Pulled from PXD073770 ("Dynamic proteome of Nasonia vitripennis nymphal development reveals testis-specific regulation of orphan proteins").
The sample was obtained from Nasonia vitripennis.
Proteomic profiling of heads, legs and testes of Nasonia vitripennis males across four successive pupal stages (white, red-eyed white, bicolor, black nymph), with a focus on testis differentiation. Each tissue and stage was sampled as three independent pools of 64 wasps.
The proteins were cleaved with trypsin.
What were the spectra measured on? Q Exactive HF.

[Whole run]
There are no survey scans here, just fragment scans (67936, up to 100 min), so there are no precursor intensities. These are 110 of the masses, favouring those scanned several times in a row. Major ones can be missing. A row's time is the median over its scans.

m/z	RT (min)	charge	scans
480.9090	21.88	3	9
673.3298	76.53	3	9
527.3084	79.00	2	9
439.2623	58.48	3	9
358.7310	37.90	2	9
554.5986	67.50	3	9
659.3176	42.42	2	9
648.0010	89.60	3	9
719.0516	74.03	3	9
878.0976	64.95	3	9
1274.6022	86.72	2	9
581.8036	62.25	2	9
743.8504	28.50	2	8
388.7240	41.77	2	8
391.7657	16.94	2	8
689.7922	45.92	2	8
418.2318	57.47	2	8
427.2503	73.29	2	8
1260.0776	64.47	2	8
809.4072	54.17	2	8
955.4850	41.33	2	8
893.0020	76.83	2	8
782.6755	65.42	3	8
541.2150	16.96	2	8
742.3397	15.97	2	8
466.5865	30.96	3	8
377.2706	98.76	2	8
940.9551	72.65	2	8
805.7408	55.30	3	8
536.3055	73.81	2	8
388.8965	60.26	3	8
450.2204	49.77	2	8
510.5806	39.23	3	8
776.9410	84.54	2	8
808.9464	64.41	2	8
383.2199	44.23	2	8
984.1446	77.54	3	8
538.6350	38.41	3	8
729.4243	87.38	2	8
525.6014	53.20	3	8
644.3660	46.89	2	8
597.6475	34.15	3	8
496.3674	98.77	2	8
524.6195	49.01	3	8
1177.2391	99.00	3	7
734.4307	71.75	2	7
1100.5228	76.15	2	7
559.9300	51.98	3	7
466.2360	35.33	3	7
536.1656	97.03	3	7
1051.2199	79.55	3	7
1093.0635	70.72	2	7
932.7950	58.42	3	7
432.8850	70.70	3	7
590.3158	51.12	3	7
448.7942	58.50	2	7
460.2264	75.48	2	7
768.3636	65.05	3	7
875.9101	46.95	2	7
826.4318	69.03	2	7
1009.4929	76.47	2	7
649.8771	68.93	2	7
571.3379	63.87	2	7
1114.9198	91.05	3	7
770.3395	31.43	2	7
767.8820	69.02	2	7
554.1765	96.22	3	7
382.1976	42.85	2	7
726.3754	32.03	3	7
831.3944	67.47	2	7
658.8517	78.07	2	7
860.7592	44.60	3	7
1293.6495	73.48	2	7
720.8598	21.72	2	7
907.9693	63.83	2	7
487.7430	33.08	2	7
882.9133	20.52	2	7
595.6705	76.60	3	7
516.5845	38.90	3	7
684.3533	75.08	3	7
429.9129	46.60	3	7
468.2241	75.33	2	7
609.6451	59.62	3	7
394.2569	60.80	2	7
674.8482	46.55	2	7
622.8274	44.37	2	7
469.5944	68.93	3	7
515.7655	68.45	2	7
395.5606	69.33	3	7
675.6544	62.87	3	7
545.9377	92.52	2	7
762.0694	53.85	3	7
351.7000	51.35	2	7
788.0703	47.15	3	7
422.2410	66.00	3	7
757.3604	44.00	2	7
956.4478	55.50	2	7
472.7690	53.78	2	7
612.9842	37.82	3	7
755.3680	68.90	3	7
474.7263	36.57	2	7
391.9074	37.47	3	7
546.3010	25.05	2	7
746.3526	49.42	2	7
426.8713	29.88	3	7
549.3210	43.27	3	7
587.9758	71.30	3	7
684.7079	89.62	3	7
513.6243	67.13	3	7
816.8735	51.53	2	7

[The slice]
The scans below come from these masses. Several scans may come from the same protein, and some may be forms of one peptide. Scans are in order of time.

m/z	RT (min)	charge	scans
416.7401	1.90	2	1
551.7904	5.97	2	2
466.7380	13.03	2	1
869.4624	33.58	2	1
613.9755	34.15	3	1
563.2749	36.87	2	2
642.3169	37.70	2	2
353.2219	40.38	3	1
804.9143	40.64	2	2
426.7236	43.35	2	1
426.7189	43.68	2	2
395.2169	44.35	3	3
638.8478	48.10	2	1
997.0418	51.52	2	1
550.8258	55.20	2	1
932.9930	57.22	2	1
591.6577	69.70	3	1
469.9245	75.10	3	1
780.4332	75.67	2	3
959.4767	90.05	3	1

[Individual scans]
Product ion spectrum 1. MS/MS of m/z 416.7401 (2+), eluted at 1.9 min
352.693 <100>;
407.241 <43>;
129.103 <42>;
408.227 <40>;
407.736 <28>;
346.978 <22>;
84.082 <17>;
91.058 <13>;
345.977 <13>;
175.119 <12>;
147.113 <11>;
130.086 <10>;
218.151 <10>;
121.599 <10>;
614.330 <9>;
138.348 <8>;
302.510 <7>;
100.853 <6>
Matched peaks: none made
Best match: no reliable match

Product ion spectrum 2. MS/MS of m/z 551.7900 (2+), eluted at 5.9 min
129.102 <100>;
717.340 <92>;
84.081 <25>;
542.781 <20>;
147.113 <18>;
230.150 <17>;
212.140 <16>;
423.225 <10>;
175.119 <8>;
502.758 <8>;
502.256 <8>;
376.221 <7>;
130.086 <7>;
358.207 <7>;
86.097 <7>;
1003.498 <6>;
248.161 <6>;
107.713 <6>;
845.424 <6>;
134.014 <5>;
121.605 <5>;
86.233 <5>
Matched peaks: 147.11 -> y1 +K, 248.16 -> y2 +T, 376.22 -> y3 +Q, 717.34 -> y6 +PED, 845.42 -> y7 +K, 423.23 -> y7(2+), 1003.50 -> y9 +GT, 502.26 -> y9(2+), 130.09 -> y1-NH3, 358.21 -> y3-H2O, 129.10 -> a2, 230.15 -> a3, 542.78 -> p-H2O(2+), 84.08 -> imm. K-NH3, 502.76 -> y9(2+) iso1
Best match: VGTKPEDQTK - 0.98
From: Cytochrome b-c1 complex subunit 7 (100113761, A0A7M7QTR4)

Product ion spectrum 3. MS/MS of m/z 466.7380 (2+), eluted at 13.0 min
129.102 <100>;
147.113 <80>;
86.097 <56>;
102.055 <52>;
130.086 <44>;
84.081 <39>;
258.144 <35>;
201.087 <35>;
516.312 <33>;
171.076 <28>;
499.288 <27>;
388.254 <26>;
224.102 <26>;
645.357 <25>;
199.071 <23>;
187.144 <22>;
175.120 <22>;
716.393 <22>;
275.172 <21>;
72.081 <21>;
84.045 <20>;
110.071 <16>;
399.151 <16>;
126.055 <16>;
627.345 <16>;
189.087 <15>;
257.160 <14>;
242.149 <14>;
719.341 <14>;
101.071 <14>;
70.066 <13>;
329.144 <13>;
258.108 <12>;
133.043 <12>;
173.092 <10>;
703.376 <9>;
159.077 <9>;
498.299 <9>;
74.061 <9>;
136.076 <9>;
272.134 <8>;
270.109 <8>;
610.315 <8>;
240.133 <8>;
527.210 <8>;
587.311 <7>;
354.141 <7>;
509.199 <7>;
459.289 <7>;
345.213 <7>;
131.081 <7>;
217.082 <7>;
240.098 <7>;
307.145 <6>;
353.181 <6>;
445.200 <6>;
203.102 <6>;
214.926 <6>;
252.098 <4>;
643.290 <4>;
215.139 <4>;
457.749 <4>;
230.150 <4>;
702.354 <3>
Matched peaks: 147.11 -> y1 +K, 275.17 -> y2 +Q, 388.25 -> y3 +L, 516.31 -> y4 +Q, 645.36 -> y5 +E, 716.39 -> y6 +A, 217.08 -> b2 +ES, 129.10 -> y1-H2O, 130.09 -> y1-NH3, 257.16 -> y2-H2O, 258.14 -> y2-NH3, 499.29 -> y4-NH3, 627.35 -> y5-H2O, 199.07 -> b2-H2O, 270.11 -> b3-H2O, 399.15 -> b4-H2O, 527.21 -> b5-H2O, 102.06 -> a1, 189.09 -> a2, 131.08 -> internal SA-CO, 159.08 -> internal SA, 173.09 -> internal AE-CO, 201.09 -> internal AE, 240.10 -> internal EQ-H2O, 242.15 -> internal QL, 258.11 -> internal EQ, 329.14 -> internal AEQ, 84.05 -> imm. E-H2O, 84.08 -> imm. K-NH3, 86.10 -> imm. L/I, 101.07 -> imm. Q
Best match: ESAEQLQK - 0.99
From: Apolipophorin-III (A0A7M7G3C1)

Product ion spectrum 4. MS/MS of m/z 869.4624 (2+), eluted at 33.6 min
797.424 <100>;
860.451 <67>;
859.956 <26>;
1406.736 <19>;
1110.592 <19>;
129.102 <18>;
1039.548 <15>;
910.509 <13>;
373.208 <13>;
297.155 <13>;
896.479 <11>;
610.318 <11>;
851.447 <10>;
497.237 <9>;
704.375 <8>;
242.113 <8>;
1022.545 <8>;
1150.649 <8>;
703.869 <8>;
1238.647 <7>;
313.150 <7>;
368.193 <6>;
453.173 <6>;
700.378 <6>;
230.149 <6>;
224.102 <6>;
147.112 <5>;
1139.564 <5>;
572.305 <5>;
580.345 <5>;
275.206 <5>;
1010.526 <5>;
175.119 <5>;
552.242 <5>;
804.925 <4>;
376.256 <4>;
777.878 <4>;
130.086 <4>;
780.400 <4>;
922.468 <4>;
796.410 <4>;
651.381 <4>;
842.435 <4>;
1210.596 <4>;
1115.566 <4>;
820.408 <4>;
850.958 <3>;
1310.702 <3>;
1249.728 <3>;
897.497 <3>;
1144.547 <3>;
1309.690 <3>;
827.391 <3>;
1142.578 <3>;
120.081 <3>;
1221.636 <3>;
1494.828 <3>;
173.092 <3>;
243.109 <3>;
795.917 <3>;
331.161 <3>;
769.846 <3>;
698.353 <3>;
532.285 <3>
Matched peaks: 147.11 -> y1 +K, 275.21 -> y2 +K, 376.26 -> y3 +T, 580.35 -> y5 +GF, 651.38 -> y6 +A, 1022.55 -> y9 +EEI, 1150.65 -> y10 +K, 1249.73 -> y11 +V, 1494.83 -> y14 +SGT, 804.93 -> y15(2+) +N, 243.11 -> b2 +QN, 795.92 -> b15(2+), 129.10 -> y1-H2O, 130.09 -> y1-NH3, 796.41 -> y15-NH3(2+), 698.35 -> b7-NH3, 827.39 -> b8-NH3, 1139.56 -> b11-H2O, 859.96 -> p-H2O(2+), 860.45 -> p-NH3(2+), 120.08 -> imm. F
Best match: QNSGTVKEEIAGFTKK via the M+1 peak - 0.99
From: Apolipophorin-III (A0A7M7G3C1)

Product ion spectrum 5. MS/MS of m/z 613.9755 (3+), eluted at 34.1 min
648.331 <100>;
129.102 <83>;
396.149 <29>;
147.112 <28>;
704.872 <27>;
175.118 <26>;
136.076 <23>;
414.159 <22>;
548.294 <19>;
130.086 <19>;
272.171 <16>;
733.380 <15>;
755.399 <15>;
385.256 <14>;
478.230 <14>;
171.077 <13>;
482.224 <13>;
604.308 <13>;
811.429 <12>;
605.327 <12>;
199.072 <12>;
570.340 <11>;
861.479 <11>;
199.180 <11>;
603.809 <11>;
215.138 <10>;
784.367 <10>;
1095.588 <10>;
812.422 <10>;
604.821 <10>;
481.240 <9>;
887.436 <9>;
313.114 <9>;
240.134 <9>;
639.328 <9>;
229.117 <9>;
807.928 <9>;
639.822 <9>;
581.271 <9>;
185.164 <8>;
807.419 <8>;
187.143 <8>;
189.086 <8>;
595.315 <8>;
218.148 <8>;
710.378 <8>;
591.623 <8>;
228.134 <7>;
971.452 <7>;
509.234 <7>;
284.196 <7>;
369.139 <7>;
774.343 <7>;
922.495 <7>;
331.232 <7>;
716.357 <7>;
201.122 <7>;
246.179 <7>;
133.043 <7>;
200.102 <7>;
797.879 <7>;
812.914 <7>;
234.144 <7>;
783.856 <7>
Matched peaks: 147.11 -> y1 +K, 246.18 -> y2 +V, 605.33 -> y6, 733.38 -> y7 +Q, 861.48 -> y8 +K, 1095.59 -> y10 +SF, 548.29 -> y10(2+), 648.33 -> y12(2+) +AE, 704.87 -> y13(2+) +I, 755.40 -> y14(2+) +T, 812.42 -> y15(2+) +N, 797.88 -> b15(2+), 129.10 -> y1-H2O, 130.09 -> y1-NH3, 716.36 -> y7-NH3, 603.81 -> y11-H2O(2+), 604.31 -> y11-NH3(2+), 639.33 -> y12-H2O(2+), 639.82 -> y12-NH3(2+), 199.07 -> b2-H2O, 313.11 -> b3-H2O, 414.16 -> b4-H2O, 189.09 -> a2, 187.14 -> internal TI-CO, 201.12 -> internal TV, 215.14 -> internal TI
Best match: ESNTIAESFKQNSGTVK - 0.99
From: Apolipophorin-III (A0A7M7G3C1)

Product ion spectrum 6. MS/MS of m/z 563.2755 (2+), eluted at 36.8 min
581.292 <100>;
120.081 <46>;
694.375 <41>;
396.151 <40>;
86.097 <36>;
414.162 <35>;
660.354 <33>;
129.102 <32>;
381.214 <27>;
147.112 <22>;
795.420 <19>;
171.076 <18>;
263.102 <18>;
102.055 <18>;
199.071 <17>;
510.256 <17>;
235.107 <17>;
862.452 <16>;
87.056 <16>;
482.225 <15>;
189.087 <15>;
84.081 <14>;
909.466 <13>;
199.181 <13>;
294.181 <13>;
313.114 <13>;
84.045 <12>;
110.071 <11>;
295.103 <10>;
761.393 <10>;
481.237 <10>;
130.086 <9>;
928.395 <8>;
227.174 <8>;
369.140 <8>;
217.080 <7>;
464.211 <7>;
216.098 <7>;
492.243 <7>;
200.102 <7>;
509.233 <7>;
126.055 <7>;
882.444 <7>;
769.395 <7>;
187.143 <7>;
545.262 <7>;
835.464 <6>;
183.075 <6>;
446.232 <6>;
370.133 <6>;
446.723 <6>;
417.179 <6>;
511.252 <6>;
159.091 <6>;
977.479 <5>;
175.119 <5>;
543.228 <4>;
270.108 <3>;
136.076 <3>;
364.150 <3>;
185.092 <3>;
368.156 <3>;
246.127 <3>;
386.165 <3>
Matched peaks: 147.11 -> y1 +K, 294.18 -> y2 +F, 381.21 -> y3 +S, 510.26 -> y4 +E, 581.29 -> y5 +A, 694.38 -> y6 +I, 795.42 -> y7 +T, 909.47 -> y8 +N, 217.08 -> b2 +ES, 545.26 -> b5 +NTI, 129.10 -> y1-H2O, 130.09 -> y1-NH3, 492.24 -> y4-H2O, 446.23 -> y8-H2O(2+), 446.72 -> y8-NH3(2+), 199.07 -> b2-H2O, 313.11 -> b3-H2O, 414.16 -> b4-H2O, 102.06 -> a1, 189.09 -> a2, 216.10 -> internal NT, 235.11 -> internal SF, 364.15 -> internal ESF, 84.05 -> imm. E-H2O, 84.08 -> imm. K-NH3, 86.10 -> imm. L/I, 87.06 -> imm. N, 120.08 -> imm. F
Best match: ESNTIAESFK - 0.99
From: Apolipophorin-III (A0A7M7G3C1)

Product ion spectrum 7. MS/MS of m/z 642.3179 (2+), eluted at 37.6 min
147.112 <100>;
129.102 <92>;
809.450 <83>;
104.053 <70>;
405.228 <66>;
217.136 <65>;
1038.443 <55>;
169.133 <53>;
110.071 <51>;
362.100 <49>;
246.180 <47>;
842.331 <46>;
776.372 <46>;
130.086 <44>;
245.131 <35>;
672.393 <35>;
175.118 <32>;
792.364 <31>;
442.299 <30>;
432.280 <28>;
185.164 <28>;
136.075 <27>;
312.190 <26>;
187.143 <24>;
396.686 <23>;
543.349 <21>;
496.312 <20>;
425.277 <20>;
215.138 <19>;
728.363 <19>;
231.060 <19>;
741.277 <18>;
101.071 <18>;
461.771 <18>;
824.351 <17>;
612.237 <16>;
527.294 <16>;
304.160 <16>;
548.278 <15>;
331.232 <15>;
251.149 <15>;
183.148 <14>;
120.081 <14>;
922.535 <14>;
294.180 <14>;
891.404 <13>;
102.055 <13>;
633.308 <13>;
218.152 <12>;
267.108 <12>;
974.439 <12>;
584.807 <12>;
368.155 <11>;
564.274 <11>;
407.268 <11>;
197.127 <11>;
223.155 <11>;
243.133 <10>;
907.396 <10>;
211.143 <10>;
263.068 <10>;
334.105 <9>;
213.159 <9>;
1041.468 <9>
Matched peaks: 147.11 -> y1 +K, 246.18 -> y2 +V, 442.30 -> y4 +PV, 543.35 -> y5 +T, 672.39 -> y6 +E, 809.45 -> y7 +H, 405.23 -> y7(2+), 922.54 -> y8 +I, 461.77 -> y8(2+), 527.29 -> y9(2+) +M, 584.81 -> y10(2+) +D, 231.06 -> b2 +DD, 362.10 -> b3 +M, 612.24 -> b5 +IH, 741.28 -> b6 +E, 842.33 -> b7 +T, 1038.44 -> b9 +PV, 129.10 -> y1-H2O, 130.09 -> y1-NH3, 425.28 -> y4-NH3, 334.11 -> a3, 633.31 -> p-H2O(2+), 169.13 -> internal PV-CO, 197.13 -> internal PV, 217.14 -> internal MI-CO, 223.16 -> internal IH-CO, 245.13 -> internal MI, 251.15 -> internal IH, 267.11 -> internal HE, 368.16 -> internal HET, 102.06 -> imm. E, 104.05 -> imm. M, 110.07 -> imm. H
Best match: DDMIHETPVVK - 0.99
From: Cytochrome b-c1 complex subunit 7 (100113761, A0A7M7QTR4)

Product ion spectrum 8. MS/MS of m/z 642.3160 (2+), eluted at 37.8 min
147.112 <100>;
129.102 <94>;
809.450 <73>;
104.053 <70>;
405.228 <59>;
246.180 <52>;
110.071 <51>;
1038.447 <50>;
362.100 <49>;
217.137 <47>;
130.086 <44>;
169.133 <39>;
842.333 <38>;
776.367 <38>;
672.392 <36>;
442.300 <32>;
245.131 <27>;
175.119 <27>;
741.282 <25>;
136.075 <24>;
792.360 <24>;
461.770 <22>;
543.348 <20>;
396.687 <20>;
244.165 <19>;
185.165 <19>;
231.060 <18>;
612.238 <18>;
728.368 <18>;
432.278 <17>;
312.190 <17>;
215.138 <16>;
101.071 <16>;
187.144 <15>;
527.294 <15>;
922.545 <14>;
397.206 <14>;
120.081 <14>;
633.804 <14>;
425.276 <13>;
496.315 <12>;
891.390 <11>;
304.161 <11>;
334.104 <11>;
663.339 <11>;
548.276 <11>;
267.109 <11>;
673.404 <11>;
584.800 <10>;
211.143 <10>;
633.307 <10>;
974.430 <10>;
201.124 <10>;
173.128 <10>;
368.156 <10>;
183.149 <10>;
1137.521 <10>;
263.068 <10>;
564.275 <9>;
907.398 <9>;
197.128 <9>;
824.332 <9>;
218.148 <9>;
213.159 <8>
The same precursor as scan 7 and at about the same time. The peaks in common include scan 7's y4, y5, y6, y7, y7(2+), y8(2+), y9(2+) and y10(2+).
Matched peaks: 147.11 -> y1 +K, 246.18 -> y2 +V, 442.30 -> y4 +PV, 543.35 -> y5 +T, 672.39 -> y6 +E, 809.45 -> y7 +H, 405.23 -> y7(2+), 461.77 -> y8(2+) +I, 527.29 -> y9(2+) +M, 584.80 -> y10(2+) +D, 231.06 -> b2 +DD, 362.10 -> b3 +M, 612.24 -> b5 +IH, 741.28 -> b6 +E, 842.33 -> b7 +T, 1038.45 -> b9 +PV, 1137.52 -> b10 +V, 129.10 -> y1-H2O, 130.09 -> y1-NH3, 425.28 -> y4-NH3, 334.10 -> a3, 633.31 -> p-H2O(2+), 633.80 -> p-NH3(2+), 169.13 -> internal PV-CO, 197.13 -> internal PV, 217.14 -> internal MI-CO, 245.13 -> internal MI, 267.11 -> internal HE, 368.16 -> internal HET, 104.05 -> imm. M, 110.07 -> imm. H
Best match: DDMIHETPVVK - 0.99
From: Cytochrome b-c1 complex subunit 7 (100113761, A0A7M7QTR4)

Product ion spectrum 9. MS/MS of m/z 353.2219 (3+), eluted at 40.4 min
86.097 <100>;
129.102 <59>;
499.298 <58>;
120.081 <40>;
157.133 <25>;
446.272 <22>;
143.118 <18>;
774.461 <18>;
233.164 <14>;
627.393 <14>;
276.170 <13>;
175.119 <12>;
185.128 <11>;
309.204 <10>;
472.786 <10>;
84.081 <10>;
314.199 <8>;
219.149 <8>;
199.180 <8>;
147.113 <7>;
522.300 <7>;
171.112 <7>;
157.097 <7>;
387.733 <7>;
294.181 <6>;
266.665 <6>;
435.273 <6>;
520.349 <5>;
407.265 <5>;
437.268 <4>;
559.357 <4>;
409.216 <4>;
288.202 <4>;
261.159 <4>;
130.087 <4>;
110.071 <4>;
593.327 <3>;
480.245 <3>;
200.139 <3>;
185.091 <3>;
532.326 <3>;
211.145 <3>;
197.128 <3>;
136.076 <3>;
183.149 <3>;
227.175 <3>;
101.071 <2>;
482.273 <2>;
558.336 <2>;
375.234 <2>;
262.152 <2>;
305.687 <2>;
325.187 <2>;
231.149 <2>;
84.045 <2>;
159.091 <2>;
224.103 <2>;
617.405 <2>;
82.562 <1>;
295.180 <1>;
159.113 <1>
Matched peaks: 175.12 -> y1 +R, 288.20 -> y2 +L, 499.30 -> y4 +PN, 627.39 -> y5 +K, 314.20 -> y5(2+), 774.46 -> y6 +F, 387.73 -> y6(2+), 437.27 -> y7(2+) +V, 472.79 -> y8(2+) +A, 185.13 -> b2 +IA, 559.36 -> b5 +VFK, 482.27 -> y4-NH3, 305.69 -> y5-NH3(2+), 157.13 -> a2, 143.12 -> internal AV-CO, 171.11 -> internal AV, 276.17 -> internal FK, 325.19 -> internal PNL, 446.27 -> internal AVFK, 84.08 -> imm. K-NH3, 86.10 -> imm. L/I, 120.08 -> imm. F
Best match: IAVFKPNLR - 0.99
From: Single-stranded DNA-binding protein, mitochondrial (100117646, A0A7M7GHE6)

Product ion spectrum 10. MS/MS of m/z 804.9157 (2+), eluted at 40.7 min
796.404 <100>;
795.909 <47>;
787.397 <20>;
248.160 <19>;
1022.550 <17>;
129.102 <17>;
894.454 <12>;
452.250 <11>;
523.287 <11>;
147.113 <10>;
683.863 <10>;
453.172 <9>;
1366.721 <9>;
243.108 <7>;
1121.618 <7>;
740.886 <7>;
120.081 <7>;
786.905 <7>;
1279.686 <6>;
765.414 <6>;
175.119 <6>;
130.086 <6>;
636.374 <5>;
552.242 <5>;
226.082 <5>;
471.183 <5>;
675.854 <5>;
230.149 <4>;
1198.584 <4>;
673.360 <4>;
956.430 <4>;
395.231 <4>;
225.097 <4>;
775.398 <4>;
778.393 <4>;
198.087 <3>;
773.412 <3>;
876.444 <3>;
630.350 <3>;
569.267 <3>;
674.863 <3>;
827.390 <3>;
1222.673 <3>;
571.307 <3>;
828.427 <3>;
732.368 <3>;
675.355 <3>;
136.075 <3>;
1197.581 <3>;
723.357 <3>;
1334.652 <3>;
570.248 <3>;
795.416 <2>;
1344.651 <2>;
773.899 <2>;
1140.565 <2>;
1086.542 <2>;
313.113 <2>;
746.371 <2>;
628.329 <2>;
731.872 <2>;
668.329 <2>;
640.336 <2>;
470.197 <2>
Matched peaks: 147.11 -> y1 +K, 248.16 -> y2 +T, 395.23 -> y3 +F, 452.25 -> y4 +G, 523.29 -> y5 +A, 636.37 -> y6 +I, 765.41 -> y7 +E, 894.45 -> y8 +E, 1022.55 -> y9 +K, 1121.62 -> y10 +V, 1222.67 -> y11 +T, 1279.69 -> y12 +G, 1366.72 -> y13 +S, 683.86 -> y13(2+), 740.89 -> y14(2+) +N, 243.11 -> b2 +QN, 1086.54 -> b10, 129.10 -> y1-H2O, 130.09 -> y1-NH3, 230.15 -> y2-H2O, 876.44 -> y8-H2O, 674.86 -> y13-H2O(2+), 675.36 -> y13-NH3(2+), 732.37 -> y14-NH3(2+), 225.10 -> b2-H2O, 226.08 -> b2-NH3, 313.11 -> b3-NH3, 470.20 -> b5-H2O, 471.18 -> b5-NH3, 569.27 -> b6-H2O, 570.25 -> b6-NH3, 827.39 -> b8-NH3, 956.43 -> b9-NH3, 1197.58 -> b12-NH3, 1344.65 -> b13-NH3, 795.91 -> p-H2O(2+), 796.40 -> p-NH3(2+), 120.08 -> imm. F, 675.85 -> y13-NH3(2+) iso1
Best match: QNSGTVKEEIAGFTK - 0.99
From: Apolipophorin-III (A0A7M7G3C1)

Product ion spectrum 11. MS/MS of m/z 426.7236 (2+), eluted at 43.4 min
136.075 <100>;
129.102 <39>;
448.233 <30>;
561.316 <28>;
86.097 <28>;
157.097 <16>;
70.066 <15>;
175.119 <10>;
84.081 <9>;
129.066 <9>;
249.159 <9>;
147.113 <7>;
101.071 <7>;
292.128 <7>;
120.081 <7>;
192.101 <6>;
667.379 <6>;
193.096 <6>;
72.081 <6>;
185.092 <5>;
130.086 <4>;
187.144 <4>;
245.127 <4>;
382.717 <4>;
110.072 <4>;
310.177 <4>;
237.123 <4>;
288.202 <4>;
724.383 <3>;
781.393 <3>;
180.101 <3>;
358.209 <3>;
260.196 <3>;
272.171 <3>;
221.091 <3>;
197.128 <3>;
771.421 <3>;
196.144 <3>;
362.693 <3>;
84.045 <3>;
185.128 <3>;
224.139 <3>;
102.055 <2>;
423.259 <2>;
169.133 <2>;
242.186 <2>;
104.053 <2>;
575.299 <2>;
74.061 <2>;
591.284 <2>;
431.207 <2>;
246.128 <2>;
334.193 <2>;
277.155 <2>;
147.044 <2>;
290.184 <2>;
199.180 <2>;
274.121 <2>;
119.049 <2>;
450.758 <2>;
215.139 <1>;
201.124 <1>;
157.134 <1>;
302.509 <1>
Matched peaks: 175.12 -> y1 +R, 288.20 -> y2 +L, 448.23 -> y3 +C(cam), 561.32 -> y4 +L, 724.38 -> y5 +Y, 362.69 -> y5(2+), 781.39 -> y6 +G, 129.07 -> b2 +AG, 292.13 -> b3 +Y, 431.21 -> y3-NH3, 274.12 -> b3-H2O, 101.07 -> a2, 193.10 -> internal GY-CO, 221.09 -> internal GY, 249.16 -> internal YL-CO, 277.16 -> internal YL, 86.10 -> imm. L/I, 136.08 -> imm. Y
Best match: AGYLC(cam)LR - 0.99
From: Cytochrome b-c1 complex subunit 7 (100113761, A0A7M7QTR4)

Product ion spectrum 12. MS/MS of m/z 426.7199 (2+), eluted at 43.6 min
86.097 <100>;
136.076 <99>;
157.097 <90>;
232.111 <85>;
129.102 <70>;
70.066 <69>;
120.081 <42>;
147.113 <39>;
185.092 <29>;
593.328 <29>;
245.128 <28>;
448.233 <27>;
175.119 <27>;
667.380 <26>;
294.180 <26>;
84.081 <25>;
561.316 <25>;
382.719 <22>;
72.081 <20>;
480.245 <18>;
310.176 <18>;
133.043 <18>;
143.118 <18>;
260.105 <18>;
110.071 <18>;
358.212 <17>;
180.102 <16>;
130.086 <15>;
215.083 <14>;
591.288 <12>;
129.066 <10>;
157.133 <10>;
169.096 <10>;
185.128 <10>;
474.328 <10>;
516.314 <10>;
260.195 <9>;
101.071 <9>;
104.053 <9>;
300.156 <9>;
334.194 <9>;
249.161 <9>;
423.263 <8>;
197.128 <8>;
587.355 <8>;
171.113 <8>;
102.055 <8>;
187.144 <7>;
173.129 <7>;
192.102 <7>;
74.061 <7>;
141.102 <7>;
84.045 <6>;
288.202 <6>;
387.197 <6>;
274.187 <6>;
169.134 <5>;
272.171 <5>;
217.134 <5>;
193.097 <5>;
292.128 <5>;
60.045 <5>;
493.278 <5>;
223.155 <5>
Same precursor as scan 11 and at about the same time. The peaks in common include that scan's b2, b3, y1, y2, y3 and y4.
Matched peaks: 175.12 -> y1 +R, 288.20 -> y2 +L, 448.23 -> y3 +C(cam), 561.32 -> y4 +L, 129.07 -> b2 +AG, 292.13 -> b3 +Y, 101.07 -> a2, 86.10 -> imm. L/I, 133.04 -> imm. C(cam), 136.08 -> imm. Y
Best match: AGYLC(cam)LR - 0.75 / C(cam)VLGEFK - 0.10 / other - 0.15
The evidence is split between these peptides.
From: Cytochrome b-c1 complex subunit 7 (100113761, A0A7M7QTR4), if the peptide is right

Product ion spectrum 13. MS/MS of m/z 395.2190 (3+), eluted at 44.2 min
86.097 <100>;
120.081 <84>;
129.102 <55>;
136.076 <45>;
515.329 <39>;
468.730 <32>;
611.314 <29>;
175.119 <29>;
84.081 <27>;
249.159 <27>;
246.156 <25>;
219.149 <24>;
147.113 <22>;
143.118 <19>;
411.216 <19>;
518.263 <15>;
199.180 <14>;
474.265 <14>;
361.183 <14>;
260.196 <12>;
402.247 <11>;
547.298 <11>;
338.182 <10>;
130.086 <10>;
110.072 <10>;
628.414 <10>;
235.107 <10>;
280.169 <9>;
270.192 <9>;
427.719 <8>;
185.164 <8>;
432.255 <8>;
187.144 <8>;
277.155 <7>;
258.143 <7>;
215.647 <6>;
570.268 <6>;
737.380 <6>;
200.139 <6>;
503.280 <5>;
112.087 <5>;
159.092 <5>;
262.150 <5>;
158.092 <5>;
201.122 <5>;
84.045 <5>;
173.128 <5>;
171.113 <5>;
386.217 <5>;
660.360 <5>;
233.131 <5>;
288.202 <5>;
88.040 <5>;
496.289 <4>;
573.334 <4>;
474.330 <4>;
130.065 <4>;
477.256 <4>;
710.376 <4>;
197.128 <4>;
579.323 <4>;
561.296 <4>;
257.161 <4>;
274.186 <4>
Matched peaks: 175.12 -> y1 +R, 246.16 -> y2 +A, 361.18 -> y3 +D, 474.27 -> y4 +L, 573.33 -> y5 +V, 270.19 -> b2 +RL, 496.29 -> b4 +PE, 611.31 -> b5 +D, 710.38 -> b6 +V, 158.09 -> y1-NH3, 84.05 -> imm. E-H2O, 86.10 -> imm. L/I, 88.04 -> imm. D, 112.09 -> imm. R-NH3
Best match: RLPEDVLDAR - 0.99
From: Cytochrome b-c1 complex subunit 7 (100113761, A0A7M7QTR4)

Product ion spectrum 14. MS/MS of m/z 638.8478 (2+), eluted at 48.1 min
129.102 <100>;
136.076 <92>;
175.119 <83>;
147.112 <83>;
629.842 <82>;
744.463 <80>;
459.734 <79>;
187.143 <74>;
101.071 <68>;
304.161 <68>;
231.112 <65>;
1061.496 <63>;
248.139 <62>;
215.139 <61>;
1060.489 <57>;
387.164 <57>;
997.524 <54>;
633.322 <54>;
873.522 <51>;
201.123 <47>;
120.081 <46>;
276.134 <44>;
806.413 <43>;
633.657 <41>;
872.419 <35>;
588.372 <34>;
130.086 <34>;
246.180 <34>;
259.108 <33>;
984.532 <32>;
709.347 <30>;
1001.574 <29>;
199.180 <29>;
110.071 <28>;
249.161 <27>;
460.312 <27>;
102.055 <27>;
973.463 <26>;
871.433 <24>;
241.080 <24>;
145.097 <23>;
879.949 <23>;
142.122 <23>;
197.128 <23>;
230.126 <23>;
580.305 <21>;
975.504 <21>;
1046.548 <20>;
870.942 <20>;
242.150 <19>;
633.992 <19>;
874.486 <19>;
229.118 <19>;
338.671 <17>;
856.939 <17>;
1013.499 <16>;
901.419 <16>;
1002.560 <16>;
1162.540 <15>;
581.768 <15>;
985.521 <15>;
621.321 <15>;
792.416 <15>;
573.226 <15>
Matched peaks: 147.11 -> y1 +K, 246.18 -> y2 +V, 460.31 -> y4 +TL, 588.37 -> y5 +Q, 744.46 -> y7 +GV, 1001.57 -> y9 +QE, 276.13 -> b2 +QF, 129.10 -> y1-H2O, 130.09 -> y1-NH3, 984.53 -> y9-NH3, 259.11 -> b2-NH3, 387.16 -> b3-NH3, 573.23 -> b5-NH3, 901.42 -> b8-NH3, 1013.50 -> b9-H2O, 101.07 -> a1, 248.14 -> a2, 629.84 -> p-H2O(2+), 102.06 -> imm. E, 120.08 -> imm. F
Best match: QFQEGVQTLVK - 0.99
From: Apolipophorin-III (A0A7M7G3C1)

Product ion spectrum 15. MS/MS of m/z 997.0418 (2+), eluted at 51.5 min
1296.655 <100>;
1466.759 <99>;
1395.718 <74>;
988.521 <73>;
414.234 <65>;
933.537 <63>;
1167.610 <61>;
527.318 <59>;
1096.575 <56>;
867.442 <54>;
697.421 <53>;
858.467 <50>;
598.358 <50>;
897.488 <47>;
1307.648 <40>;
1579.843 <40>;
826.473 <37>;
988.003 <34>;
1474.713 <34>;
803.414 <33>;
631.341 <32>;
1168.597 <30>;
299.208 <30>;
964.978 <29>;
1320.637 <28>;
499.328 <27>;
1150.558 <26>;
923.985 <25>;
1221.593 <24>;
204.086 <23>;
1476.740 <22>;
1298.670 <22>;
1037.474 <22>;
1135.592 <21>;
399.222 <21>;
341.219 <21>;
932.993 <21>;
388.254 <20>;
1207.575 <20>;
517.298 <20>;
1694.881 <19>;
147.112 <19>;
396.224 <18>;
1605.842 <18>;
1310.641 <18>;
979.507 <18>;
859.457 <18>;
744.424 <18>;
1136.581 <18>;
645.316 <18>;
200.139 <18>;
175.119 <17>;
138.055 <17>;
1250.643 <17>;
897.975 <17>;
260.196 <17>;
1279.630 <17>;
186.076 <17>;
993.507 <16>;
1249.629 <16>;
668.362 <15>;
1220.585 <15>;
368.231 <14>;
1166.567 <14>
Matched peaks: 147.11 -> y1 +K, 260.20 -> y2 +L, 388.25 -> y3 +Q, 517.30 -> y4 +E, 631.34 -> y5 +N, 744.42 -> y6 +L, 858.47 -> y7 +N, 1096.58 -> y9 +TH, 1167.61 -> y10 +A, 1296.66 -> y11 +E, 1395.72 -> y12 +V, 1466.76 -> y13 +A, 1579.84 -> y14 +I, 1694.88 -> y15 +D, 932.99 -> y17(2+) +AV, 200.14 -> b2 +KA, 299.21 -> b3 +V, 414.23 -> b4 +D, 527.32 -> b5 +I, 598.36 -> b6 +A, 697.42 -> b7 +V, 826.47 -> b8 +E, 803.41 -> b15(2+), 867.44 -> b16(2+) +Q, 923.99 -> b17(2+) +L, 1279.63 -> y11-NH3, 396.22 -> b4-H2O, 988.52 -> p-NH3(2+), 399.22 -> internal AVDI
Best match: KAVDIAVEATHNLNEQLK - 0.99
From: Apolipophorin-III (A0A7M7G3C1)

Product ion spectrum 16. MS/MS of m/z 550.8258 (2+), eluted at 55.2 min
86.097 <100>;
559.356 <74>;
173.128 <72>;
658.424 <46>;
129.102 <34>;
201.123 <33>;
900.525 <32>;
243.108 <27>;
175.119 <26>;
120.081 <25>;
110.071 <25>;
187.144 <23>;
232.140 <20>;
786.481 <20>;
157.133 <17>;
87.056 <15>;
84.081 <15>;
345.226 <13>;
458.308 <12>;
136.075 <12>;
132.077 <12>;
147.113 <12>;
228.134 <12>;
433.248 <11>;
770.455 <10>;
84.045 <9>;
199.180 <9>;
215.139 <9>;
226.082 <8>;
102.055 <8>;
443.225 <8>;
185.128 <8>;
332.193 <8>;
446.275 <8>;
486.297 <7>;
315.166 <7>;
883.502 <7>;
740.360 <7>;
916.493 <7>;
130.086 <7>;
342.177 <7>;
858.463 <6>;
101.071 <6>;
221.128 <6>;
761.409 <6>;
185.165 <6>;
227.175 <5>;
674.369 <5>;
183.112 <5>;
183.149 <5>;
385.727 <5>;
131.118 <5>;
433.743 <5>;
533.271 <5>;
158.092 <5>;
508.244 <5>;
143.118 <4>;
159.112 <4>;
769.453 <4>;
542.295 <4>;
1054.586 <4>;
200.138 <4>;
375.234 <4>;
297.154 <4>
Matched peaks: 175.12 -> y1 +R, 232.14 -> y2 +G, 345.23 -> y3 +L, 458.31 -> y4 +L, 559.36 -> y5 +T, 658.42 -> y6 +V, 786.48 -> y7 +Q, 900.53 -> y8 +N, 201.12 -> b2 +SL, 315.17 -> b3 +N, 443.23 -> b4 +Q, 542.30 -> b5 +V, 158.09 -> y1-NH3, 769.45 -> y7-NH3, 883.50 -> y8-NH3, 183.11 -> b2-H2O, 297.15 -> b3-H2O, 173.13 -> a2, 187.14 -> internal TL-CO, 199.18 -> internal LL-CO, 215.14 -> internal TL, 227.18 -> internal LL, 243.11 -> internal NQ, 342.18 -> internal NQV, 84.05 -> imm. Q-NH3, 86.10 -> imm. L/I, 87.06 -> imm. N, 101.07 -> imm. Q
Best match: SLNQVTLLGR - 0.99
From: Single-stranded DNA-binding protein, mitochondrial (100117646, A0A7M7GHE6)
Probable co-eluting peptide: LNLEKPVPSDIAISR (3+, m/z 551.32): 228.13 -> b2, 375.23 -> y3, 446.28 -> y4, 761.41 -> y7, 858.46 -> y8, 1054.59 -> y10

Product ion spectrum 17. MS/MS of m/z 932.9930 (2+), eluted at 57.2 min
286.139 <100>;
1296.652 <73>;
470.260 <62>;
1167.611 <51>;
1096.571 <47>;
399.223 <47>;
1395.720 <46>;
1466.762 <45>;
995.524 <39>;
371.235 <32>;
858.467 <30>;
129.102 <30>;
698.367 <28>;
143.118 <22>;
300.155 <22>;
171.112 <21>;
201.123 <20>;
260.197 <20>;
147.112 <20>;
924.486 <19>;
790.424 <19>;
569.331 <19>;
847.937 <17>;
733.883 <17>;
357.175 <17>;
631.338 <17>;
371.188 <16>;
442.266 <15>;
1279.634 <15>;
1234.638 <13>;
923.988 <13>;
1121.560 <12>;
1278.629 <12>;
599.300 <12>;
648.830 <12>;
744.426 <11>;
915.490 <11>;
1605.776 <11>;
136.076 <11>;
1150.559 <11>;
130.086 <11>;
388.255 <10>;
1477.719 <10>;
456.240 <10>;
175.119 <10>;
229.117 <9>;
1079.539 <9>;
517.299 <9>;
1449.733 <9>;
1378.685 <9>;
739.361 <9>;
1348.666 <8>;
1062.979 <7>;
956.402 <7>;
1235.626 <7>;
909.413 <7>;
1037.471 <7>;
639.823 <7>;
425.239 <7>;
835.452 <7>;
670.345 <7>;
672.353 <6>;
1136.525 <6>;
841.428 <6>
Compared with scan 15, the neutral mass is about 128.10 Da lighter. The peaks in common include scan 15's y5, y6, y7, y9, y10, y11, y12 and y13. Moved by the same mass: scan 15's b3 to 171.11 (b2 here), b4 to 286.14 (b3 here), b5 to 399.22 (b4 here), b6 to 470.26 (b5 here), b7 to 569.33 (b6 here).
Matched peaks: 147.11 -> y1 +K, 260.20 -> y2 +L, 388.26 -> y3 +Q, 517.30 -> y4 +E, 631.34 -> y5 +N, 744.43 -> y6 +L, 858.47 -> y7 +N, 995.52 -> y8 +H, 1096.57 -> y9 +T, 1167.61 -> y10 +A, 1296.65 -> y11 +E, 648.83 -> y11(2+), 1395.72 -> y12 +V, 1466.76 -> y13 +A, 733.88 -> y13(2+), 790.42 -> y14(2+) +I, 847.94 -> y15(2+) +D, 171.11 -> b2 +AV, 286.14 -> b3 +D, 399.22 -> b4 +I, 470.26 -> b5 +A, 569.33 -> b6 +V, 698.37 -> b7 +E, 1121.56 -> b11, 1234.64 -> b12 +L, 1477.72 -> b14 +NE, 739.36 -> b14(2+), 1605.78 -> b15 +Q, 129.10 -> y1-H2O, 130.09 -> y1-NH3, 1079.54 -> y9-NH3, 1279.63 -> y11-NH3, 639.82 -> y11-H2O(2+), 1378.69 -> y12-NH3, 1449.73 -> y13-NH3, 143.12 -> a2, 442.27 -> a5, 923.99 -> p-H2O(2+), 201.12 -> internal DI-CO, 229.12 -> internal DI, 300.16 -> internal DIA, 357.18 -> internal LNE, 924.49 -> p-H2O(2+) iso1
Best match: AVDIAVEATHNLNEQLK - 0.99
From: Apolipophorin-III (A0A7M7G3C1)

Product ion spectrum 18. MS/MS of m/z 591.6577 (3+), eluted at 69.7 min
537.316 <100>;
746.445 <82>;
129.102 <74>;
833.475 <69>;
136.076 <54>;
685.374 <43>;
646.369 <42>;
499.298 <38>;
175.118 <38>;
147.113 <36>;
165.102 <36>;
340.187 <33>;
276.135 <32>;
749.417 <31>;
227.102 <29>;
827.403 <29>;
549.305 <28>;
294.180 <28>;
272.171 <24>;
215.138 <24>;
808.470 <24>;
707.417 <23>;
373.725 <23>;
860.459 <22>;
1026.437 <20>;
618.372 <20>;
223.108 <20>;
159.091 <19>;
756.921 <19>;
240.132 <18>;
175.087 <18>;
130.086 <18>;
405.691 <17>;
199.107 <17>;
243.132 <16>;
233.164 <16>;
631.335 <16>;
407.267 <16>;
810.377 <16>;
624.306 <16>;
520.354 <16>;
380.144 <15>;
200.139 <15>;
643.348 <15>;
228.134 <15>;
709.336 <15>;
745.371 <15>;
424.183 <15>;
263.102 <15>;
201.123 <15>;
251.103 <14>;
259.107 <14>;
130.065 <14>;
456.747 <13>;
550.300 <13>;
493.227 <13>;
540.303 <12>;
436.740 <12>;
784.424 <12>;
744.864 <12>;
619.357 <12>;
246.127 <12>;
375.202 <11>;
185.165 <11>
Matched peaks: 147.11 -> y1 +K, 294.18 -> y2 +F, 407.27 -> y3 +L, 520.35 -> y4 +L, 746.45 -> y6 +PE, 373.73 -> y6(2+), 833.48 -> y7 +S, 685.37 -> y12(2+), 749.42 -> y13(2+) +K, 276.14 -> b2 +FQ, 827.40 -> b7, 129.10 -> y1-H2O, 130.09 -> y1-NH3, 259.11 -> b2-NH3, 810.38 -> b7-NH3, 405.69 -> b7-NH3(2+), 340.19 -> internal PEL, 424.18 -> internal PPDN
Best match: FQKPPDNISPELLFK - 0.99
From: Protein FAM98A (100124114, A0A7M7TE83)

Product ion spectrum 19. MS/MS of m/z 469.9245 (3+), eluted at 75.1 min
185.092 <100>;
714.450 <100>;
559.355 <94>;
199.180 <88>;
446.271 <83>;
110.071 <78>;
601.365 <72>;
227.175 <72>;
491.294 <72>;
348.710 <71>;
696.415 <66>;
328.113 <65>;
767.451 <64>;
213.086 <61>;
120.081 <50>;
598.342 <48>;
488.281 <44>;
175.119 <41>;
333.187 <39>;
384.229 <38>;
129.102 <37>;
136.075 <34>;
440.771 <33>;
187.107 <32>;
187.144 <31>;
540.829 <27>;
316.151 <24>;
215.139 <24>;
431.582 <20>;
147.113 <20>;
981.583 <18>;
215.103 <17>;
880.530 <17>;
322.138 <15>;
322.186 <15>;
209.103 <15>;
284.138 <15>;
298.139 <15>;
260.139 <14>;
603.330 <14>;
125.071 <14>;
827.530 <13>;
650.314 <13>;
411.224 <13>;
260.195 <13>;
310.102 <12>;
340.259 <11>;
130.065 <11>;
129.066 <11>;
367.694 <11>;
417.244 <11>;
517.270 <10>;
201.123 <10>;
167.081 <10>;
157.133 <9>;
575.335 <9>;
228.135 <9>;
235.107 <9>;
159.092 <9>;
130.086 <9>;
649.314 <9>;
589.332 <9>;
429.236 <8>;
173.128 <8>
Matched peaks: 175.12 -> y1 +R, 333.19 -> y3 +SA, 446.27 -> y4 +L, 559.36 -> y5 +L, 696.42 -> y6 +H, 348.71 -> y6(2+), 767.45 -> y7 +A, 384.23 -> y7(2+), 880.53 -> y8 +L, 440.77 -> y8(2+), 981.58 -> y9 +T, 491.29 -> y9(2+), 540.83 -> y10(2+) +V, 598.34 -> y11(2+) +D, 431.58 -> y12(3+) +P, 213.09 -> b2 +DP, 328.11 -> b3 +D, 589.33 -> y11-H2O(2+), 310.10 -> b3-H2O, 185.09 -> a2, 173.13 -> internal VT-CO, 187.11 -> internal DV-CO, 187.14 -> internal TL-CO, 201.12 -> internal VT, 209.10 -> internal AH, 215.10 -> internal DV, 215.14 -> internal TL, 298.14 -> internal DVT-H2O, 316.15 -> internal DVT, 322.19 -> internal LAH, 429.24 -> internal DVTL, 110.07 -> imm. H
Best match: DPDVTLAHLLSAR - 0.99
From: Protein FAM98A (100124114, A0A7M7TE83)
Probable co-eluting peptide: LLILALER (2+, m/z 470.81): 227.18 -> b2, 340.26 -> b3, 417.24 -> y3, 488.28 -> y4, 601.37 -> y5, 714.45 -> y6, 827.53 -> y7

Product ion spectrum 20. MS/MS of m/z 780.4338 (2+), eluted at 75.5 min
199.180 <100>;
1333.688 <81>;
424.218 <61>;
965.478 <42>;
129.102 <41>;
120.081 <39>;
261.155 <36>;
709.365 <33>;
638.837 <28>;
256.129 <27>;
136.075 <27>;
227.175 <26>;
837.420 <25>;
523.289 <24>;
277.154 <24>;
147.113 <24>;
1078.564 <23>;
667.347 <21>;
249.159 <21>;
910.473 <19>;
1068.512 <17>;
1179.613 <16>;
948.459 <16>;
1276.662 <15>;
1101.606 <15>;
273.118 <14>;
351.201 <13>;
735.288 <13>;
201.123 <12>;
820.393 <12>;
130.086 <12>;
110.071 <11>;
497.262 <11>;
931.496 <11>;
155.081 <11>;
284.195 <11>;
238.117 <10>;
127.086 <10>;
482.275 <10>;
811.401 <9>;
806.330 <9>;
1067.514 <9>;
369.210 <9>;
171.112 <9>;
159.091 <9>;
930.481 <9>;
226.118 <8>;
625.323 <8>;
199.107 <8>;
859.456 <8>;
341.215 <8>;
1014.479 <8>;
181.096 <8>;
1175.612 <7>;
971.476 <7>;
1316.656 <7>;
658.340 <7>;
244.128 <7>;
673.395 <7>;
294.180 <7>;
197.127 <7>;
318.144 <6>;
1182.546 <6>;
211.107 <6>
Matched peaks: 147.11 -> y1 +K, 261.16 -> y2 +N, 424.22 -> y3 +Y, 523.29 -> y4 +V, 709.37 -> y5 +W, 837.42 -> y6 +Q, 965.48 -> y7 +Q, 1078.56 -> y8 +L, 1179.61 -> y9 +T, 1276.66 -> y10 +P, 638.84 -> y10(2+), 1333.69 -> y11 +G, 667.35 -> y11(2+), 227.18 -> b2 +II, 284.20 -> b3 +G, 129.10 -> y1-H2O, 130.09 -> y1-NH3, 244.13 -> y2-NH3, 820.39 -> y6-NH3, 948.46 -> y7-NH3, 1316.66 -> y11-NH3, 658.34 -> y11-H2O(2+), 199.18 -> a2, 127.09 -> internal GP-CO, 155.08 -> internal GP, 171.11 -> internal IG, 181.10 -> internal PT-H2O, 199.11 -> internal PT, 238.12 -> internal GPT-H2O, 256.13 -> internal GPT, 369.21 -> internal IGPT, 136.08 -> imm. Y, 159.09 -> imm. W
Best match: IIGPTLQQWVYNK - 0.99
From: Cytochrome b-c1 complex subunit 7 (100113761, A0A7M7QTR4)

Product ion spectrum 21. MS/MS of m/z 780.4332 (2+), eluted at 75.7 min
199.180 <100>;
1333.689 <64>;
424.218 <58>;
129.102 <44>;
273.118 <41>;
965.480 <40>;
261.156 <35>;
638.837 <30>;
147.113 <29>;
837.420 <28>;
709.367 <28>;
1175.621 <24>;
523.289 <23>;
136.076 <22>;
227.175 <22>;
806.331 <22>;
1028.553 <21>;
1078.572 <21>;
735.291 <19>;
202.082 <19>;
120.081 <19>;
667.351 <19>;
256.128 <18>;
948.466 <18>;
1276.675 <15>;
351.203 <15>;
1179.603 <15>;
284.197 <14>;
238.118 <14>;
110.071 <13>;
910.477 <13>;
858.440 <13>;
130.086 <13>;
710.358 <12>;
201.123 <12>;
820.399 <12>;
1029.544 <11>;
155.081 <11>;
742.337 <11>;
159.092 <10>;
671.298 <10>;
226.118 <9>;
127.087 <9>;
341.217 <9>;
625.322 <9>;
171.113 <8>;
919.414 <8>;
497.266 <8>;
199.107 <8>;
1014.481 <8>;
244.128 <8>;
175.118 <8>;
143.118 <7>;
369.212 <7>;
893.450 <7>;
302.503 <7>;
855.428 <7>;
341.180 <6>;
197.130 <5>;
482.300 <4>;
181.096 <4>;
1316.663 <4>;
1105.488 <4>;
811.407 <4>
The same precursor as scan 20 and at about the same time. The peaks in common include that scan's y6, y7, y8, y9, y10, y10(2+), y11 and y11(2+).
Matched peaks: 147.11 -> y1 +K, 261.16 -> y2 +N, 424.22 -> y3 +Y, 523.29 -> y4 +V, 709.37 -> y5 +W, 837.42 -> y6 +Q, 965.48 -> y7 +Q, 1078.57 -> y8 +L, 1179.60 -> y9 +T, 1276.68 -> y10 +P, 638.84 -> y10(2+), 1333.69 -> y11 +G, 667.35 -> y11(2+), 227.18 -> b2 +II, 284.20 -> b3 +G, 482.30 -> b5 +PT, 129.10 -> y1-H2O, 130.09 -> y1-NH3, 244.13 -> y2-NH3, 820.40 -> y6-NH3, 948.47 -> y7-NH3, 1316.66 -> y11-NH3, 199.18 -> a2, 127.09 -> internal GP-CO, 143.12 -> internal IG-CO, 155.08 -> internal GP, 171.11 -> internal IG, 181.10 -> internal PT-H2O, 199.11 -> internal PT, 238.12 -> internal GPT-H2O, 256.13 -> internal GPT, 369.21 -> internal IGPT, 136.08 -> imm. Y, 159.09 -> imm. W
Best match: IIGPTLQQWVYNK - 0.99
From: Cytochrome b-c1 complex subunit 7 (100113761, A0A7M7QTR4)

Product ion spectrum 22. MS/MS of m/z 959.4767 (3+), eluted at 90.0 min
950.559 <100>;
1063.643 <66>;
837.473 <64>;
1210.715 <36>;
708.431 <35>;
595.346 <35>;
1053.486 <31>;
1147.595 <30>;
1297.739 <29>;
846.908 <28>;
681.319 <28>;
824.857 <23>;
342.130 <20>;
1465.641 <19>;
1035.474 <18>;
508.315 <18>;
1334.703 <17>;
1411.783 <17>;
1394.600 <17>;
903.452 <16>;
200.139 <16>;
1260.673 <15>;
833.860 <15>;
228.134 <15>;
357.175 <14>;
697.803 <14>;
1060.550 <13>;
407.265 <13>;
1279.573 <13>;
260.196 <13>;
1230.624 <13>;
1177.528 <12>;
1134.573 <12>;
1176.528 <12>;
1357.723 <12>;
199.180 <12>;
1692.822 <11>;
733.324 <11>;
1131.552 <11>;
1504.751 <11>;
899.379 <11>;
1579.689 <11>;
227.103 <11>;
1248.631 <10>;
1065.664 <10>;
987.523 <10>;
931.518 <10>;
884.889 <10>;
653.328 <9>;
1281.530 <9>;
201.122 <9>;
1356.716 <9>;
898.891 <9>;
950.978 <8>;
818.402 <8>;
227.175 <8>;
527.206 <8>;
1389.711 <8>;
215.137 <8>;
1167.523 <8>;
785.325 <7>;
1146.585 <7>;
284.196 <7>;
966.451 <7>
Matched peaks: 260.20 -> y2 +LK, 407.27 -> y3 +F, 508.32 -> y4 +T, 595.35 -> y5 +S, 708.43 -> y6 +L, 837.47 -> y7 +E, 950.56 -> y8 +L, 1063.64 -> y9 +L, 1210.72 -> y10 +F, 1297.74 -> y11 +S, 1411.78 -> y12 +N, 681.32 -> b6, 966.45 -> b9 +PTS, 1053.49 -> b10 +S, 1279.57 -> b12 +PE, 1394.60 -> b13 +D, 697.80 -> b13(2+), 1465.64 -> b14 +A, 733.32 -> b14(2+), 1579.69 -> b15 +N, 833.86 -> b16(2+) +S, 1035.47 -> b10-H2O, 824.86 -> b16-H2O(2+), 898.89 -> b17-NH3(2+), 201.12 -> a2, 653.33 -> a6, 199.18 -> internal LL-CO, 227.10 -> internal PE, 227.18 -> internal LL, 342.13 -> internal PED, 527.21 -> internal PEDAN
Best match: LDDTVHPTSSPEDANSFLLELSTFLK - 0.99
From: Protein FAM98A (100124114, A0A7M7TE83)

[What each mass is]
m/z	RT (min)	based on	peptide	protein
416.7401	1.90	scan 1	unknown	-
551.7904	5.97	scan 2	VGTKPEDQTK	Cytochrome b-c1 complex subunit 7 (A0A7M7QTR4)
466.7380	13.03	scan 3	ESAEQLQK	Apolipophorin-III (A0A7M7G3C1)
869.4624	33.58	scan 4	QNSGTVKEEIAGFTKK via the M+1 peak	Apolipophorin-III (A0A7M7G3C1)
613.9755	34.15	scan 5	ESNTIAESFKQNSGTVK	Apolipophorin-III (A0A7M7G3C1)
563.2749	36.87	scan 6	ESNTIAESFK	Apolipophorin-III (A0A7M7G3C1)
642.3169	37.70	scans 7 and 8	DDMIHETPVVK	Cytochrome b-c1 complex subunit 7 (A0A7M7QTR4)
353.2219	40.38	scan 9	IAVFKPNLR	Single-stranded DNA-binding protein, mitochondrial (A0A7M7GHE6)
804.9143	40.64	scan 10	QNSGTVKEEIAGFTK	Apolipophorin-III (A0A7M7G3C1)
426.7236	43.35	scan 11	AGYLC(cam)LR	Cytochrome b-c1 complex subunit 7 (A0A7M7QTR4)
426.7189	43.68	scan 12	AGYLC(cam)LR (uncertain)	Cytochrome b-c1 complex subunit 7 (A0A7M7QTR4), if the peptide is right
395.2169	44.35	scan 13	RLPEDVLDAR	Cytochrome b-c1 complex subunit 7 (A0A7M7QTR4)
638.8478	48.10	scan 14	QFQEGVQTLVK	Apolipophorin-III (A0A7M7G3C1)
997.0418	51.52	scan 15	KAVDIAVEATHNLNEQLK	Apolipophorin-III (A0A7M7G3C1)
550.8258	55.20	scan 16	SLNQVTLLGR	Single-stranded DNA-binding protein, mitochondrial (A0A7M7GHE6)
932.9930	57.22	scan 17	AVDIAVEATHNLNEQLK	Apolipophorin-III (A0A7M7G3C1)
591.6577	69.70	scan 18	FQKPPDNISPELLFK	Protein FAM98A (A0A7M7TE83)
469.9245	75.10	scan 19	DPDVTLAHLLSAR	Protein FAM98A (A0A7M7TE83)
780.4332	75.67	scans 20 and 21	IIGPTLQQWVYNK	Cytochrome b-c1 complex subunit 7 (A0A7M7QTR4)
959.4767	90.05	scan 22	LDDTVHPTSSPEDANSFLLELSTFLK	Protein FAM98A (A0A7M7TE83)

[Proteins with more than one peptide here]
- Scans 2, 7, 8, 11, 13, 20 and 21: 5 peptides of Cytochrome b-c1 complex subunit 7 (100113761, A0A7M7QTR4). These scans cover residues 12-34, 45-55, 60-69 and 76-82 of its 121 residues. Scan 12 may belong here too.
- Scans 3, 4, 5, 6, 10, 14, 15 and 17: 8 peptides of Apolipophorin-III (A0A7M7G3C1). These scans cover residues 120-181 of its 191 residues.
- Scans 9 and 16: 2 peptides of Single-stranded DNA-binding protein, mitochondrial (100117646, A0A7M7GHE6). These scans cover residues 36-45 and 87-95 of its 141 residues.
- Scans 18, 19 and 22: 3 peptides of Protein FAM98A (100124114, A0A7M7TE83). These scans cover residues 54-79, 153-167 and 258-270 of its 531 residues.